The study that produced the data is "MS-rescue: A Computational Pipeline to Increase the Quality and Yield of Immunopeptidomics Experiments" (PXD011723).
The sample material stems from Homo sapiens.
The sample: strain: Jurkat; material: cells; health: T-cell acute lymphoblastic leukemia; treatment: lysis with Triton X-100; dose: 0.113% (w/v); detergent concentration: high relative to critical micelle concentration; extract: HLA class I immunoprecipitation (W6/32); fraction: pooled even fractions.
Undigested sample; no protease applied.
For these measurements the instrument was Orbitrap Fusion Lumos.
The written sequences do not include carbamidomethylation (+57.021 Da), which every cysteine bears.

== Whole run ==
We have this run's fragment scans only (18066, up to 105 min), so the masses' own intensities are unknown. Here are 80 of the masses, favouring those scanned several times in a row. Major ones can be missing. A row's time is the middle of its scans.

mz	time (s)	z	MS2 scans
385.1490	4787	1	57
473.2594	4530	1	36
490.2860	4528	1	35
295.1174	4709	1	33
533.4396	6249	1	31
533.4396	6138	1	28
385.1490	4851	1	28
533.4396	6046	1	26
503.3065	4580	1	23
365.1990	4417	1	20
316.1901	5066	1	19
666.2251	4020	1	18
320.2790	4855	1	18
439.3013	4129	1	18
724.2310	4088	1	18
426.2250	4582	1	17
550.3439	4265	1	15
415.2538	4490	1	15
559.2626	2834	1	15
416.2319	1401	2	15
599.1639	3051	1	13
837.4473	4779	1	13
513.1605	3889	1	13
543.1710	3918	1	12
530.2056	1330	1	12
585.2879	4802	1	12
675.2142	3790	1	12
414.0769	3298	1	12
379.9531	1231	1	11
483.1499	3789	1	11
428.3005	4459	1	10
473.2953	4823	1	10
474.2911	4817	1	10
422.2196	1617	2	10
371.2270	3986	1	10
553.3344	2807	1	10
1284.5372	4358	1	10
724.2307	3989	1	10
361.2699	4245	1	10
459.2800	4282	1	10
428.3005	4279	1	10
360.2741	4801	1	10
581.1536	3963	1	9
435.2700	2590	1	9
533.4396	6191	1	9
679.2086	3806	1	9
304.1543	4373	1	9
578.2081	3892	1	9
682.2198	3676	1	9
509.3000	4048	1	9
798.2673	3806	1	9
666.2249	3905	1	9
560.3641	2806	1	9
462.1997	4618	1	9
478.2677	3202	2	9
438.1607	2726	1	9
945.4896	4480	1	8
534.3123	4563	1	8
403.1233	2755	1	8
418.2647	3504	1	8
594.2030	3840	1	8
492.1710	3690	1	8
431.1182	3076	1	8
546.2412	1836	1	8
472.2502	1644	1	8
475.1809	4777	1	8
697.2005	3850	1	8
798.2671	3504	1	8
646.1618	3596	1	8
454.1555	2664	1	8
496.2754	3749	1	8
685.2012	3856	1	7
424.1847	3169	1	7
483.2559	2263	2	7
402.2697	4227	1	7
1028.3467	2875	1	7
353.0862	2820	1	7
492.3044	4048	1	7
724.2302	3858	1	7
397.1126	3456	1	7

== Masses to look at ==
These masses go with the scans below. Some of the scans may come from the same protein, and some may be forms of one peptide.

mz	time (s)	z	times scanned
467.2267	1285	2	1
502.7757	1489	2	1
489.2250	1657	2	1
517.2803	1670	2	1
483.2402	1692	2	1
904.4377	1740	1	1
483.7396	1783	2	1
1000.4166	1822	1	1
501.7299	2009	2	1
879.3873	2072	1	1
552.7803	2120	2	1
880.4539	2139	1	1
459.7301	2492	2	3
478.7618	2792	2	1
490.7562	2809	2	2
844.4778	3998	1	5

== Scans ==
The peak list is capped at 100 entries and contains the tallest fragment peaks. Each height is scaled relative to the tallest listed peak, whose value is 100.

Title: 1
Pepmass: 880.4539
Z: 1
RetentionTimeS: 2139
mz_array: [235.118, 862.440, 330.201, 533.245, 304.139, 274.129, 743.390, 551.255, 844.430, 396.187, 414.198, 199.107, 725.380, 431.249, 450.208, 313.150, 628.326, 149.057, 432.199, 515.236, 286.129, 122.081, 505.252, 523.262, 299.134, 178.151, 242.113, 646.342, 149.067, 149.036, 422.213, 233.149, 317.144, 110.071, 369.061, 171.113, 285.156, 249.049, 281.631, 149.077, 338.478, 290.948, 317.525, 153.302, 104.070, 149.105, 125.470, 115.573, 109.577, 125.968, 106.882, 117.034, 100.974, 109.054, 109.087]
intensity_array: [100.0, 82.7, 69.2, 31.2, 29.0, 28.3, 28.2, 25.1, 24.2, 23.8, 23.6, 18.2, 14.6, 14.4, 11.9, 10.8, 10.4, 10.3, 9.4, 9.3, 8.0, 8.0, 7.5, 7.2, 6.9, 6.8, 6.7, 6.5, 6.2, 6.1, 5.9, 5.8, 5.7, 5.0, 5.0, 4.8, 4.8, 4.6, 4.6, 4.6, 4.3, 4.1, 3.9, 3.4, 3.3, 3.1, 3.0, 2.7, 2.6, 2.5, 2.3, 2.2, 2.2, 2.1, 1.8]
Call: HPSGATPTL [0.99]
Peak labels:
m/z 233.149: y2
m/z 330.201: y3
m/z 431.249: y4
m/z 646.342: y7
m/z 743.390: y8
m/z 235.118: b2
m/z 450.208: b5
m/z 551.255: b6
m/z 628.326: y7-H2O
m/z 725.380: y8-H2O
m/z 432.199: b5-H2O
m/z 533.245: b6-H2O
m/z 422.213: a5
m/z 523.262: a6
m/z 862.440: prec-H2O
m/z 171.113: int TP-CO
m/z 199.107: int TP
m/z 242.113: int PSG
m/z 313.150: int PSGA
m/z 317.144: int SGAT
m/z 414.198: int PSGAT
m/z 110.071: imm H

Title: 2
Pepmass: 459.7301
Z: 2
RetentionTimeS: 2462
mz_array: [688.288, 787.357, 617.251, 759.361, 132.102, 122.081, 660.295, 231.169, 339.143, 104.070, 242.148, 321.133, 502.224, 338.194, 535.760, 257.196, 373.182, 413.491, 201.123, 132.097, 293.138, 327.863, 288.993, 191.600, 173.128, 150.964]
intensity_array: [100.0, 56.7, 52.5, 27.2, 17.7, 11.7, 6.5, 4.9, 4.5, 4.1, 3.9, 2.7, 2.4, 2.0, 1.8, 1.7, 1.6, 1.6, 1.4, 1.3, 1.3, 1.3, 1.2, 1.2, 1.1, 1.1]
Call: RTDEDAVL [0.98]
Peak labels:
m/z 132.102: y1
m/z 231.169: y2
m/z 373.182: b3
m/z 502.224: b4
m/z 617.251: b5
m/z 688.288: b6
m/z 787.357: b7
m/z 660.295: a6
m/z 759.361: a7

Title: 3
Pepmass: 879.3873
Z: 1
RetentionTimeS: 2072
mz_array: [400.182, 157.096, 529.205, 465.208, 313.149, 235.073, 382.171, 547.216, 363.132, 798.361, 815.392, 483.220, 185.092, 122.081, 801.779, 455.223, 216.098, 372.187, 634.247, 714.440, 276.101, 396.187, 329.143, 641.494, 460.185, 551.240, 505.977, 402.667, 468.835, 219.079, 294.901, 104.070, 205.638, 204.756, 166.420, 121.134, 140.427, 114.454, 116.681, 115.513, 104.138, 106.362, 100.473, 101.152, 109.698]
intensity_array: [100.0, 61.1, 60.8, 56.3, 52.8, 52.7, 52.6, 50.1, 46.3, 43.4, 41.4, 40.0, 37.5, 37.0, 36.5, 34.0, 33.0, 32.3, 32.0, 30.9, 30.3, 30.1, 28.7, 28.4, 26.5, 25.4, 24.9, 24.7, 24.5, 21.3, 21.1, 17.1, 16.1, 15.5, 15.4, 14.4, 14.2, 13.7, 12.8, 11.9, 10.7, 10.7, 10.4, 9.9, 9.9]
Call: SPSGAM(+15.99)SNL [0.99]
Peak labels:
m/z 185.092: b2
m/z 329.143: b4
m/z 400.182: b5
m/z 547.216: b6
m/z 634.247: b7
m/z 382.171: b5-H2O
m/z 483.220: b6-CH4SO
m/z 529.205: b6-H2O
m/z 157.096: a2
m/z 372.187: a5
m/z 216.098: int SGA
m/z 276.101: int GAM(+15.99)
m/z 313.149: int PSGA
m/z 363.132: int SGAM(+15.99)
m/z 460.185: int PSGAM(+15.99)

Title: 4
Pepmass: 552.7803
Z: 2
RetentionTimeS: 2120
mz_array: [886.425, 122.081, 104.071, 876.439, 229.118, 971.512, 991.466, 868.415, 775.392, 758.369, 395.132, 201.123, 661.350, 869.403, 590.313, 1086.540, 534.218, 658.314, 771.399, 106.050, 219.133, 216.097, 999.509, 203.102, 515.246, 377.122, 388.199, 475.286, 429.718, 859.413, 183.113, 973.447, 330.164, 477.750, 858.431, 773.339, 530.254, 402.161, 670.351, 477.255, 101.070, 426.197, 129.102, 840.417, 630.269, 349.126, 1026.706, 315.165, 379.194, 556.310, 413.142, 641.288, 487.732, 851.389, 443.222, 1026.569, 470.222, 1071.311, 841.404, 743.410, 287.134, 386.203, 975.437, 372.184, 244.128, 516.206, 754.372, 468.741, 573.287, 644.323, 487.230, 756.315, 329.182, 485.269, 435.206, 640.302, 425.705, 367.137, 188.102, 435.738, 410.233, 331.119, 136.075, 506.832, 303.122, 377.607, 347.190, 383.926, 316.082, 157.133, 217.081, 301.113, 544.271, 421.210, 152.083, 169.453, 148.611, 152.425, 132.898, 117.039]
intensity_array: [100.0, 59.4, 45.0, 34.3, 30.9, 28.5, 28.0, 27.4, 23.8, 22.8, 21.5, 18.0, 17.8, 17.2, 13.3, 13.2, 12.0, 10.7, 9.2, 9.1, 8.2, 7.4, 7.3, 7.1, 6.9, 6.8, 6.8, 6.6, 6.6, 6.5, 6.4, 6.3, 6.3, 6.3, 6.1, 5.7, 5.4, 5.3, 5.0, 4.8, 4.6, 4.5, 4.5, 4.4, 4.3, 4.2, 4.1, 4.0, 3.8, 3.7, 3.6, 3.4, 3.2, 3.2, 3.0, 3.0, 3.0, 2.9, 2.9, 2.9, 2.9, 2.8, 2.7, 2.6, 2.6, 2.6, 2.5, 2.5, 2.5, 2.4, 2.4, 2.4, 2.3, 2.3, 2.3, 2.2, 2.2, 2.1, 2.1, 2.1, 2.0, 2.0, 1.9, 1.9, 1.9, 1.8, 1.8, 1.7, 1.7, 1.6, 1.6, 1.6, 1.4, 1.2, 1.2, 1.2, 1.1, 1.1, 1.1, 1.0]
Call: LDTNADKQLS [0.99]
Peak labels:
m/z 106.050: y1
m/z 219.133: y2
m/z 347.190: y3
m/z 475.286: y4
m/z 590.313: y5
m/z 661.350: y6
m/z 775.392: y7
m/z 388.199: y7^2
m/z 876.439: y8
m/z 991.466: y9
m/z 229.118: b2
m/z 330.164: b3
m/z 515.246: b5
m/z 630.269: b6
m/z 758.369: b7
m/z 886.425: b8
m/z 999.509: b9
m/z 329.182: y3-H2O
m/z 573.287: y5-NH3
m/z 644.323: y6-NH3
m/z 379.194: y7-H2O^2
m/z 858.431: y8-H2O
m/z 859.413: y8-NH3
m/z 429.718: y8-H2O^2
m/z 973.447: y9-H2O
m/z 487.230: y9-H2O^2
m/z 426.197: b4-H2O
m/z 868.415: b8-H2O
m/z 869.403: b8-NH3
m/z 435.206: b8-NH3^2
m/z 201.123: a2
m/z 971.512: a9
m/z 544.271: prec-NH3^2
m/z 188.102: int TN-CO
m/z 216.097: int TN
m/z 217.081: int DT
m/z 244.128: int DK
m/z 287.134: int TNA
m/z 301.113: int NAD
m/z 315.165: int ADK
m/z 372.184: int DKQ
m/z 402.161: int DTNA
m/z 443.222: int ADKQ
m/z 485.269: int DKQL
m/z 101.070: imm Q

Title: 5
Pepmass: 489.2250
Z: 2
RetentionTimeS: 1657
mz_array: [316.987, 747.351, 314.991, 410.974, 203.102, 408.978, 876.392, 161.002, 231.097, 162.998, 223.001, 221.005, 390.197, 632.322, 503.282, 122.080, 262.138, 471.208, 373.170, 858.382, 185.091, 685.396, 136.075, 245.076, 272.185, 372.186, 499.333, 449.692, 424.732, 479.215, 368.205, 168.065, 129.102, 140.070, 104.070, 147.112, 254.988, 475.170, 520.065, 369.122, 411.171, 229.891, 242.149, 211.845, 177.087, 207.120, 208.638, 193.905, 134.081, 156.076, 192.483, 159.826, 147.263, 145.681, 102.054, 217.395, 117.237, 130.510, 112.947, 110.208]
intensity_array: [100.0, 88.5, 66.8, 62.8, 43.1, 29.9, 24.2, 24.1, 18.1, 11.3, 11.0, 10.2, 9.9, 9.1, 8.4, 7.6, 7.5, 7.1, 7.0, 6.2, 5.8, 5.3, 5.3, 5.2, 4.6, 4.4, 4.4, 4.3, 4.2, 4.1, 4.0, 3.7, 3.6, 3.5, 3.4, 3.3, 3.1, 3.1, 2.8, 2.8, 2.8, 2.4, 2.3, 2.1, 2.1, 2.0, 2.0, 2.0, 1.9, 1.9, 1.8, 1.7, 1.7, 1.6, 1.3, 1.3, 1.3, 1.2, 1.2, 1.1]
Call: TEDELQDK [0.99]
Peak labels:
m/z 147.112: y1
m/z 262.138: y2
m/z 390.197: y3
m/z 503.282: y4
m/z 632.322: y5
m/z 747.351: y6
m/z 876.392: y7
m/z 231.097: b2
m/z 475.170: b4
m/z 129.102: y1-H2O
m/z 372.186: y3-H2O
m/z 373.170: y3-NH3
m/z 858.382: y7-H2O
m/z 203.102: a2
m/z 102.054: imm E

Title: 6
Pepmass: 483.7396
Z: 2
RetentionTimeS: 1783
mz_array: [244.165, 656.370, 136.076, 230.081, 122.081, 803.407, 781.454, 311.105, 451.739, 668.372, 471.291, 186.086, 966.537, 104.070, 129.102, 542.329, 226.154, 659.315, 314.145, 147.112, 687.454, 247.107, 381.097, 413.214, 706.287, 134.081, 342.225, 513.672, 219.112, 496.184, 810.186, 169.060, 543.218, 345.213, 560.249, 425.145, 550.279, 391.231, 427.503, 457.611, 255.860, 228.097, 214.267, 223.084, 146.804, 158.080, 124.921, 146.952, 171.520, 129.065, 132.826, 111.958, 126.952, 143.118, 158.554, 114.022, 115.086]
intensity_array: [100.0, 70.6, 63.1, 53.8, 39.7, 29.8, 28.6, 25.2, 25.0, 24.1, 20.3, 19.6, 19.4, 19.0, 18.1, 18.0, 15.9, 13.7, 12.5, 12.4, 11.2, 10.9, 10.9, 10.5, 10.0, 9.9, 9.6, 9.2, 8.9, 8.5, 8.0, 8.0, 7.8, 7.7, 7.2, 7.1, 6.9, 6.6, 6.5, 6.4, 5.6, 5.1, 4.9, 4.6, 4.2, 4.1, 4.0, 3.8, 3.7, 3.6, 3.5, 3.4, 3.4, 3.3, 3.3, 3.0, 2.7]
Call: YM(+15.99)NAAGVPK [0.99]
Peak labels:
m/z 147.112: y1
m/z 244.165: y2
m/z 471.291: y5
m/z 542.329: y6
m/z 656.370: y7
m/z 803.407: y8
m/z 311.105: b2
m/z 425.145: b3
m/z 496.184: b4
m/z 129.102: y1-H2O
m/z 226.154: y2-H2O
m/z 247.107: b2-CH4SO
m/z 560.249: b6-CH4SO
m/z 659.315: b7-CH4SO
m/z 706.287: b7-NH3
m/z 451.739: prec-CH4SO^2
m/z 129.065: int AG
m/z 186.086: int NA
m/z 314.145: int NAAG
m/z 136.076: imm Y

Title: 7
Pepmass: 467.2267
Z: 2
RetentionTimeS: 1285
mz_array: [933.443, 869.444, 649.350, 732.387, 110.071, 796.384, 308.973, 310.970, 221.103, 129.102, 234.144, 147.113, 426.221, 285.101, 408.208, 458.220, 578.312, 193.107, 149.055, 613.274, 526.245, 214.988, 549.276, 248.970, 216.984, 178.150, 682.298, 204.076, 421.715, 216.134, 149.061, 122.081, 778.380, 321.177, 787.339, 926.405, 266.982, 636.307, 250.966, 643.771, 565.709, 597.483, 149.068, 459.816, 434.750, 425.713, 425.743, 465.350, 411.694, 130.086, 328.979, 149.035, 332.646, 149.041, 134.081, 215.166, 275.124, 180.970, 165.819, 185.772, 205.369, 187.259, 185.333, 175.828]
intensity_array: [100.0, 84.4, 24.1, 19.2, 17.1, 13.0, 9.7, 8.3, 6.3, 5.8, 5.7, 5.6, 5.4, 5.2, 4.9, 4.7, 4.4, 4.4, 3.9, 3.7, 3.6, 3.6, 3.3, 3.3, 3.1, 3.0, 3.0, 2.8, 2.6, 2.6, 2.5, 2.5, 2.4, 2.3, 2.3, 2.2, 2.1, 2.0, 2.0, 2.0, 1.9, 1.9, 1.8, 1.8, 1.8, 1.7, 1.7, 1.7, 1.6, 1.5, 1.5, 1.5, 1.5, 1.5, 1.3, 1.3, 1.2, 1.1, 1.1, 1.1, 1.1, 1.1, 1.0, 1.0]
Call: HM(+15.99)AGLSSSK [0.99]
Peak labels:
m/z 147.113: y1
m/z 234.144: y2
m/z 321.177: y3
m/z 408.208: y4
m/z 578.312: y6
m/z 649.350: y7
m/z 796.384: y8
m/z 285.101: b2
m/z 526.245: b5
m/z 613.274: b6
m/z 787.339: b8
m/z 129.102: y1-H2O
m/z 130.086: y1-NH3
m/z 216.134: y2-H2O
m/z 732.387: y8-CH4SO
m/z 778.380: y8-H2O
m/z 221.103: b2-CH4SO
m/z 549.276: b6-CH4SO
m/z 636.307: b7-CH4SO
m/z 682.298: b7-H2O
m/z 458.220: prec-H2O^2
m/z 933.443: prec
m/z 110.071: imm H

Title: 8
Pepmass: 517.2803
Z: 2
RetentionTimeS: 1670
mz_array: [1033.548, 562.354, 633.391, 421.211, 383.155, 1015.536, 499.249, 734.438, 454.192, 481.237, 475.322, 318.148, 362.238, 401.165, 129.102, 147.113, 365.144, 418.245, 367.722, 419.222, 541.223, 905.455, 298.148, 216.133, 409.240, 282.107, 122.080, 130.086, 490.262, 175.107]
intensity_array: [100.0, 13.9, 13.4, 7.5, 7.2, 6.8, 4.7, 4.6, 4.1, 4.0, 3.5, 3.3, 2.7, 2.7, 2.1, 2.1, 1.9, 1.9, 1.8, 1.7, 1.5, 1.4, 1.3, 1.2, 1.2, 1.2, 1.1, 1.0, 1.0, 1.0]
Call: (-17.03)-QSTTASLSKK [0.99]
Peak labels:
m/z 147.113: y1
m/z 362.238: y3
m/z 475.322: y4
m/z 562.354: y5
m/z 633.391: y6
m/z 734.438: y7
m/z 367.722: y7^2
m/z 418.245: y8^2
m/z 401.165: b4
m/z 129.102: y1-H2O
m/z 130.086: y1-NH3
m/z 409.240: y8-H2O^2
m/z 282.107: b3-H2O
m/z 383.155: b4-H2O
m/z 454.192: b5-H2O
m/z 541.223: b6-H2O
m/z 1033.548: prec

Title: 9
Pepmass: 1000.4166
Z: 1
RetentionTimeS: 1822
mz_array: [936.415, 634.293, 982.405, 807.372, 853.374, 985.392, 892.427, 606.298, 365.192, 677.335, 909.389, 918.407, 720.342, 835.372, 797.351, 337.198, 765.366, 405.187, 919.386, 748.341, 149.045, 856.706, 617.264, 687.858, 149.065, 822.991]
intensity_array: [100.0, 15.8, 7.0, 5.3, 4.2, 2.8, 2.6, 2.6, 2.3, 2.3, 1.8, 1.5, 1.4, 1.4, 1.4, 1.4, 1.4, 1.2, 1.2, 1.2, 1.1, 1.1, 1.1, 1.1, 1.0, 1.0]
Call: (-17.03)-QPRGPDNSM(+15.99) [0.99]
Peak labels:
m/z 365.192: b3
m/z 634.293: b6
m/z 748.341: b7
m/z 835.372: b8
m/z 405.187: b4-NH3
m/z 617.264: b6-NH3
m/z 337.198: a3
m/z 606.298: a6
m/z 720.342: a7
m/z 807.372: a8
m/z 936.415: prec-CH4SO
m/z 982.405: prec-H2O

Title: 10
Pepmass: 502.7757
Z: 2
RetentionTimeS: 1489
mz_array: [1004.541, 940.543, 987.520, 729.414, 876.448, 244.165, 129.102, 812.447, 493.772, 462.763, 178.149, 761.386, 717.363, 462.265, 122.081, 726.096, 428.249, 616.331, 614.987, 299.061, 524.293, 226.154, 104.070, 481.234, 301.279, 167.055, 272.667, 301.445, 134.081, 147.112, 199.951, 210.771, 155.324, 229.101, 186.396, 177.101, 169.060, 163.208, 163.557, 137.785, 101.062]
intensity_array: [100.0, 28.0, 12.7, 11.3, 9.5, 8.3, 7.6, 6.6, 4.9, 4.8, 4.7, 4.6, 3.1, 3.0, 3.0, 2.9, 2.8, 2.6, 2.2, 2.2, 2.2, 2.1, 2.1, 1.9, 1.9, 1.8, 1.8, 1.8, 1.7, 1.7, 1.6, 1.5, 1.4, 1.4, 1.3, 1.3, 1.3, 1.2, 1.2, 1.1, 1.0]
Call: KM(+15.99)ISTPSPK [0.99]
Peak labels:
m/z 147.112: y1
m/z 244.165: y2
m/z 428.249: y4
m/z 616.331: y6
m/z 729.414: y7
m/z 876.448: y8
m/z 761.386: b7
m/z 129.102: y1-H2O
m/z 226.154: y2-H2O
m/z 812.447: y8-CH4SO
m/z 493.772: prec-H2O^2
m/z 1004.541: prec

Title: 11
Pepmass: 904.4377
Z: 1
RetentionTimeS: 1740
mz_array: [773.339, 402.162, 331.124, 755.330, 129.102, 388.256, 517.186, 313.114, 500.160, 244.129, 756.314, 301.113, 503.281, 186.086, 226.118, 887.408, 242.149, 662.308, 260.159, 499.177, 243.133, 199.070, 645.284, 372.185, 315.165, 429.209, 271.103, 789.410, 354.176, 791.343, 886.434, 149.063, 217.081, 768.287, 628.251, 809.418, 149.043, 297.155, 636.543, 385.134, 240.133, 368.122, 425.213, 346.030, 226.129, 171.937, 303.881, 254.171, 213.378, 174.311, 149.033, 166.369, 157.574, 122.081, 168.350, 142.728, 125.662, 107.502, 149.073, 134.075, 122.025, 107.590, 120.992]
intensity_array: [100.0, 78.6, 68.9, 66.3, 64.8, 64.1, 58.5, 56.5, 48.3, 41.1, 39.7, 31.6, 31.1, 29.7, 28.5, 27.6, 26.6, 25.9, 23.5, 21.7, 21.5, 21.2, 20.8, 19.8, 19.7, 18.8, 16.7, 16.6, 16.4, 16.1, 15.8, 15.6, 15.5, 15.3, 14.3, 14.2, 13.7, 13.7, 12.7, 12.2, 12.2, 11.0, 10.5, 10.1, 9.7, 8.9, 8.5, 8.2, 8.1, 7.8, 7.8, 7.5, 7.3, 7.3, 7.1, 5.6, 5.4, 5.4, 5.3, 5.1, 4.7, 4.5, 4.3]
Call: DTNADKQL [0.99]
Peak labels:
m/z 260.159: y2
m/z 388.256: y3
m/z 503.281: y4
m/z 789.410: y7
m/z 217.081: b2
m/z 331.124: b3
m/z 402.162: b4
m/z 517.186: b5
m/z 645.284: b6
m/z 773.339: b7
m/z 242.149: y2-H2O
m/z 385.134: b4-NH3
m/z 499.177: b5-H2O
m/z 500.160: b5-NH3
m/z 628.251: b6-NH3
m/z 755.330: b7-H2O
m/z 756.314: b7-NH3
m/z 886.434: prec-H2O
m/z 887.408: prec-NH3
m/z 186.086: int NA
m/z 244.129: int DK
m/z 301.113: int NAD
m/z 315.165: int ADK
m/z 372.185: int DKQ
m/z 429.209: int NADK

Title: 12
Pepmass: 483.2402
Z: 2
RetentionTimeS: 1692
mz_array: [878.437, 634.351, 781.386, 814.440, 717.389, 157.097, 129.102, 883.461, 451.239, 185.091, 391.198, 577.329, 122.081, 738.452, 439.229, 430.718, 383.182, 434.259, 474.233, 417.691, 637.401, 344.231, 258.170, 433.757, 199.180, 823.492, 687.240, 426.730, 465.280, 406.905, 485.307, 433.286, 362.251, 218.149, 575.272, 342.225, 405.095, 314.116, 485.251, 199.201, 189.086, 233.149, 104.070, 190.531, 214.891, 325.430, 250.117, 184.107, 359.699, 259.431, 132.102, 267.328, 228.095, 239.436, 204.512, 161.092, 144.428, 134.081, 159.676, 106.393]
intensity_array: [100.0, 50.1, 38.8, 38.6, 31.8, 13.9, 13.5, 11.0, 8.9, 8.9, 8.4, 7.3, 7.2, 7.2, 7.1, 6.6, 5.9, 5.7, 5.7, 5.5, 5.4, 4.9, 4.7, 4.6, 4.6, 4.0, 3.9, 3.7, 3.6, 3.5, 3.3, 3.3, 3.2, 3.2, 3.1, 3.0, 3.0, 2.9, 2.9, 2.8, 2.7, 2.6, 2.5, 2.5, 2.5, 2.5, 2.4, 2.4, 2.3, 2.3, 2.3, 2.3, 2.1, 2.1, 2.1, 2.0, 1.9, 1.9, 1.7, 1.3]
Call: SPM(+15.99)GTRSTL [0.99]
Peak labels:
m/z 132.102: y1
m/z 233.149: y2
m/z 577.329: y5
m/z 634.351: y6
m/z 781.386: y7
m/z 391.198: y7^2
m/z 878.437: y8
m/z 185.091: b2
m/z 417.691: b8^2
m/z 717.389: y7-CH4SO
m/z 814.440: y8-CH4SO
m/z 430.718: y8-H2O^2
m/z 314.116: b3-H2O
m/z 157.097: a2
m/z 451.239: prec-CH4SO^2
m/z 474.233: prec-H2O^2
m/z 161.092: int ST-CO
m/z 189.086: int ST

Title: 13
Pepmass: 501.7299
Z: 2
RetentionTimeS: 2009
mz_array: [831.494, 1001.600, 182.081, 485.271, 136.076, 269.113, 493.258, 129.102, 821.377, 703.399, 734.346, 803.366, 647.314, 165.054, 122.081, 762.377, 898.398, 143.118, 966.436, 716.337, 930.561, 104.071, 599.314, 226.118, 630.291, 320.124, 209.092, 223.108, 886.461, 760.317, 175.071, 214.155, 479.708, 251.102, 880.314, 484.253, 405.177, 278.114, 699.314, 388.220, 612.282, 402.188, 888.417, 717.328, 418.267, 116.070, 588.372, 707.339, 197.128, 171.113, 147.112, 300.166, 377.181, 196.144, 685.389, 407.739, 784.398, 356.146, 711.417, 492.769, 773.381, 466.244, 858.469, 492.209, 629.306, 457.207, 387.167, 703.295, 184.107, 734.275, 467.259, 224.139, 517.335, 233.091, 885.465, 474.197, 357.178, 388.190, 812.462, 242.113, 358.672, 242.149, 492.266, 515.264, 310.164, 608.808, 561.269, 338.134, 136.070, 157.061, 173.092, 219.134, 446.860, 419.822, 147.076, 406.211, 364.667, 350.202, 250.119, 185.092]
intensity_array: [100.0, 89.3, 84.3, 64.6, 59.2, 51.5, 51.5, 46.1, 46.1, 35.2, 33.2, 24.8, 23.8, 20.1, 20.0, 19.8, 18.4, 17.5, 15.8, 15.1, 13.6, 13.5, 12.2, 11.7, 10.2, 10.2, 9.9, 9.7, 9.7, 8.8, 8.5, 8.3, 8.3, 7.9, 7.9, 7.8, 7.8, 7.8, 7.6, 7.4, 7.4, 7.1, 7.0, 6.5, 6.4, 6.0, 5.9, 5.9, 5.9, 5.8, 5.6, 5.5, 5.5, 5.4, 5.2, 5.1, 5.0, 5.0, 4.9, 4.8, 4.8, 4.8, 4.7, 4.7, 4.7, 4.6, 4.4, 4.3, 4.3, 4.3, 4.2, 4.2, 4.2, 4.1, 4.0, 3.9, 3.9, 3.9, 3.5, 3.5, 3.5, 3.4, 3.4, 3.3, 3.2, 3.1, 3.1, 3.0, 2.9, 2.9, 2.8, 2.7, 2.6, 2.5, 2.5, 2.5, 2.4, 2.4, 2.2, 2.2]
Call: NKGPSYSSY [0.99]
Peak labels:
m/z 182.081: y1
m/z 269.113: y2
m/z 356.146: y3
m/z 703.295: y6
m/z 760.317: y7
m/z 888.417: y8
m/z 300.166: b3
m/z 484.253: b5
m/z 647.314: b6
m/z 734.346: b7
m/z 821.377: b8
m/z 251.102: y2-H2O
m/z 338.134: y3-H2O
m/z 226.118: b2-NH3
m/z 466.244: b5-H2O
m/z 629.306: b6-H2O
m/z 630.291: b6-NH3
m/z 716.337: b7-H2O
m/z 358.672: b7-H2O^2
m/z 803.366: b8-H2O
m/z 402.188: b8-H2O^2
m/z 242.113: int GPS
m/z 405.177: int GPSY
m/z 136.076: imm Y

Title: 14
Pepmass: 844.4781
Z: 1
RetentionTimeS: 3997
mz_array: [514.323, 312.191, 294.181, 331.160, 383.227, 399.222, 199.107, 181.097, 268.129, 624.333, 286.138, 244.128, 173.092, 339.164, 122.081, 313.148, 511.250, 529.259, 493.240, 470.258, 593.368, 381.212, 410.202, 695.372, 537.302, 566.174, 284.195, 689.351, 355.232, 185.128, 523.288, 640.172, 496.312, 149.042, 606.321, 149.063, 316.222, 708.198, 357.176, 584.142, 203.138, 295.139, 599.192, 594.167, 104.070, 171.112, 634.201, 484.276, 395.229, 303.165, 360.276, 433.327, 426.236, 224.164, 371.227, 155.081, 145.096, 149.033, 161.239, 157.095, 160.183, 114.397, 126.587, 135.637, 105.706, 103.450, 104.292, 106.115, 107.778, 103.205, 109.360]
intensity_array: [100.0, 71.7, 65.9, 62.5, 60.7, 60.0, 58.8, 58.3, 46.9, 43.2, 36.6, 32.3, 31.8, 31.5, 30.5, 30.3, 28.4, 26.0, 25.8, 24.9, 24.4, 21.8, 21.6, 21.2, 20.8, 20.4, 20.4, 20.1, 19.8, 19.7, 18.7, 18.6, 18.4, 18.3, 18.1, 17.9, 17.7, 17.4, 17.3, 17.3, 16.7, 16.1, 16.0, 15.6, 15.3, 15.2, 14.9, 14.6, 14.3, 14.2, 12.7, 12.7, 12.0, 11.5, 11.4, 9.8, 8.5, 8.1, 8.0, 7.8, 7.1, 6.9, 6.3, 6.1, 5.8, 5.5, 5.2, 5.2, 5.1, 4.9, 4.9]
Call: TAASPTIAL [0.98]
Peak labels:
m/z 203.138: y2
m/z 316.222: y3
m/z 514.323: y5
m/z 173.092: b2
m/z 244.128: b3
m/z 331.160: b4
m/z 529.259: b6
m/z 185.128: y2-H2O
m/z 496.312: y5-H2O
m/z 313.148: b4-H2O
m/z 410.202: b5-H2O
m/z 511.250: b6-H2O
m/z 624.333: b7-H2O
m/z 695.372: b8-H2O
m/z 145.096: a2
m/z 303.165: a4
m/z 268.129: int SPT-H2O
m/z 286.138: int SPT
m/z 294.181: int PTI-H2O
m/z 312.191: int PTI
m/z 357.176: int ASPT
m/z 383.227: int PTIA
m/z 399.222: int SPTI

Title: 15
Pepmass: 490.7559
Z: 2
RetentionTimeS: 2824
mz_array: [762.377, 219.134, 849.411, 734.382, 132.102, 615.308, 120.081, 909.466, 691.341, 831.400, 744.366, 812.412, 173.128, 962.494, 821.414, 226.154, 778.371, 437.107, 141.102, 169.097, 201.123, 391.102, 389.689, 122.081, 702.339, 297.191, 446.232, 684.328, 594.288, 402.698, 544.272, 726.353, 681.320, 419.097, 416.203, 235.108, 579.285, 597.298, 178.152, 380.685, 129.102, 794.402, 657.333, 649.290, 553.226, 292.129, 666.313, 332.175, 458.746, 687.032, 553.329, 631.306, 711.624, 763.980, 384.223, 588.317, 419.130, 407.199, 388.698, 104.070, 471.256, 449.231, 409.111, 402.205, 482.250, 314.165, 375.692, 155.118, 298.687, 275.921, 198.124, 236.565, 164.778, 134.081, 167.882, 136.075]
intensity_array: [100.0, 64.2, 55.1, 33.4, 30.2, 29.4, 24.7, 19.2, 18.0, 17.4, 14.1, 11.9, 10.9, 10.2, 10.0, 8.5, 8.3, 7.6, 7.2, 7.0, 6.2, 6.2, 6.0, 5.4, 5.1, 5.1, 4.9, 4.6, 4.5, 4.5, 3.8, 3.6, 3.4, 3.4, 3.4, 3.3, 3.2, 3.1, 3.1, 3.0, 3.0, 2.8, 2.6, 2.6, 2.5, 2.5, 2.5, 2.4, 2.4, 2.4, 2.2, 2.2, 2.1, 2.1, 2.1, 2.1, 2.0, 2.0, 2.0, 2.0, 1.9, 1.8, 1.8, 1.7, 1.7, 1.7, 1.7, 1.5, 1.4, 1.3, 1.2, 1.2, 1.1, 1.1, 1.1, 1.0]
Call: APDAAPAPASI [0.90]
Peak labels:
m/z 132.102: y1
m/z 219.134: y2
m/z 812.412: y9
m/z 909.466: y10
m/z 169.097: b2
m/z 594.288: b7
m/z 691.341: b8
m/z 762.377: b9
m/z 849.411: b10
m/z 201.123: y2-H2O
m/z 794.402: y9-H2O
m/z 744.366: b9-H2O
m/z 831.400: b10-H2O
m/z 141.102: a2
m/z 734.382: a9
m/z 821.414: a10

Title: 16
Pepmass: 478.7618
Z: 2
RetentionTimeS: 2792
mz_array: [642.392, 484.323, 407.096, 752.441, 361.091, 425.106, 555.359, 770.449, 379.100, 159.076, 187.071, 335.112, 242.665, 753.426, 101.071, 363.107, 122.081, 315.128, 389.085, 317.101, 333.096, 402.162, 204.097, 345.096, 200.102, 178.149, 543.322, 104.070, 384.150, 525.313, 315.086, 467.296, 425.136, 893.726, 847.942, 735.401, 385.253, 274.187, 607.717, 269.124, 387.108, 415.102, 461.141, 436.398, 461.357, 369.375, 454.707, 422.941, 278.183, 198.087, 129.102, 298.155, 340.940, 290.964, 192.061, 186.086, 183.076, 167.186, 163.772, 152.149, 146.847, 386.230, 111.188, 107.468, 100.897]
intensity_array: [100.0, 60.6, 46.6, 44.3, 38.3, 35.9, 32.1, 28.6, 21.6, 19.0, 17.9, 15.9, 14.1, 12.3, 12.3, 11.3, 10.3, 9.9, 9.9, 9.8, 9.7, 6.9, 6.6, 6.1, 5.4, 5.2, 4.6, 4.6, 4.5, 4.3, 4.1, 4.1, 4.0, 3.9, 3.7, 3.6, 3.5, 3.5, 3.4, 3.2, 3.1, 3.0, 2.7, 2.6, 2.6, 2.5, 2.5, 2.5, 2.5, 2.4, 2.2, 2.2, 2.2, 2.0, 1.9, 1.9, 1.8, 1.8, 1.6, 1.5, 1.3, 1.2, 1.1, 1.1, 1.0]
Call: DAQSAPLRV [0.99]
Peak labels:
m/z 274.187: y2
m/z 484.323: y4
m/z 242.665: y4^2
m/z 555.359: y5
m/z 278.183: y5^2
m/z 642.392: y6
m/z 770.449: y7
m/z 187.071: b2
m/z 315.128: b3
m/z 402.162: b4
m/z 467.296: y4-NH3
m/z 752.441: y7-H2O
m/z 753.426: y7-NH3
m/z 384.150: b4-H2O
m/z 159.076: a2
m/z 200.102: int AQ
m/z 101.071: imm Q

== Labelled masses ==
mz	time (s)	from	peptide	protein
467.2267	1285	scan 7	HM(+15.99)AGLSSSK	POLDIP3
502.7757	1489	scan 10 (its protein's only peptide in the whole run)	KM(+15.99)ISTPSPK	NCBP3 (rests on one peptide)
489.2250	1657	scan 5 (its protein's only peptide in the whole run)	TEDELQDK	CSN2 of Bos taurus, a contaminant (rests on one peptide)
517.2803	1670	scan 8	(-17.03)-QSTTASLSKK	PRUNE1
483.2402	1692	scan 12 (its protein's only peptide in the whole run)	SPM(+15.99)GTRSTL	FURIN (or a close relative) (rests on one peptide)
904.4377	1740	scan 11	DTNADKQL	S100A9
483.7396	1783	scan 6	YM(+15.99)NAAGVPK	KAT6A
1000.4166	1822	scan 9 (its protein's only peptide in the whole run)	(-17.03)-QPRGPDNSM(+15.99)	CSDE1 (rests on one peptide)
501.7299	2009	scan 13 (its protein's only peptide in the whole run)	NKGPSYSSY	LEF1 (rests on one peptide)
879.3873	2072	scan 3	SPSGAM(+15.99)SNL	ARID1B
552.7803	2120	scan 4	LDTNADKQLS	S100A9
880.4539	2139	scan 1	HPSGATPTL	ARID1B
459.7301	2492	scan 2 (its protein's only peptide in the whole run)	RTDEDAVL	FXR1 (rests on one peptide)
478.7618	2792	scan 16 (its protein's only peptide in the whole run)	DAQSAPLRV	LGB of Bos taurus, a contaminant (rests on one peptide)
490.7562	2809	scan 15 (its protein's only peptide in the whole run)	APDAAPAPASI	ANKZF1 (rests on one peptide)
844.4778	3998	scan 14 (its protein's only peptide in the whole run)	TAASPTIAL	SCRIB (rests on one peptide)

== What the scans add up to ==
- Scans 1 and 3: 2 peptides of AT-rich interactive domain-containing protein 1B (ARID1B, Q8NFD5). These scans cover residues 494-502 and 1383-1391 of its 2319 residues.
- Scans 4 and 11: 2 peptides of Protein S100-A9 (S100A9, P06702). These scans cover residues 66-75 of its 114 residues.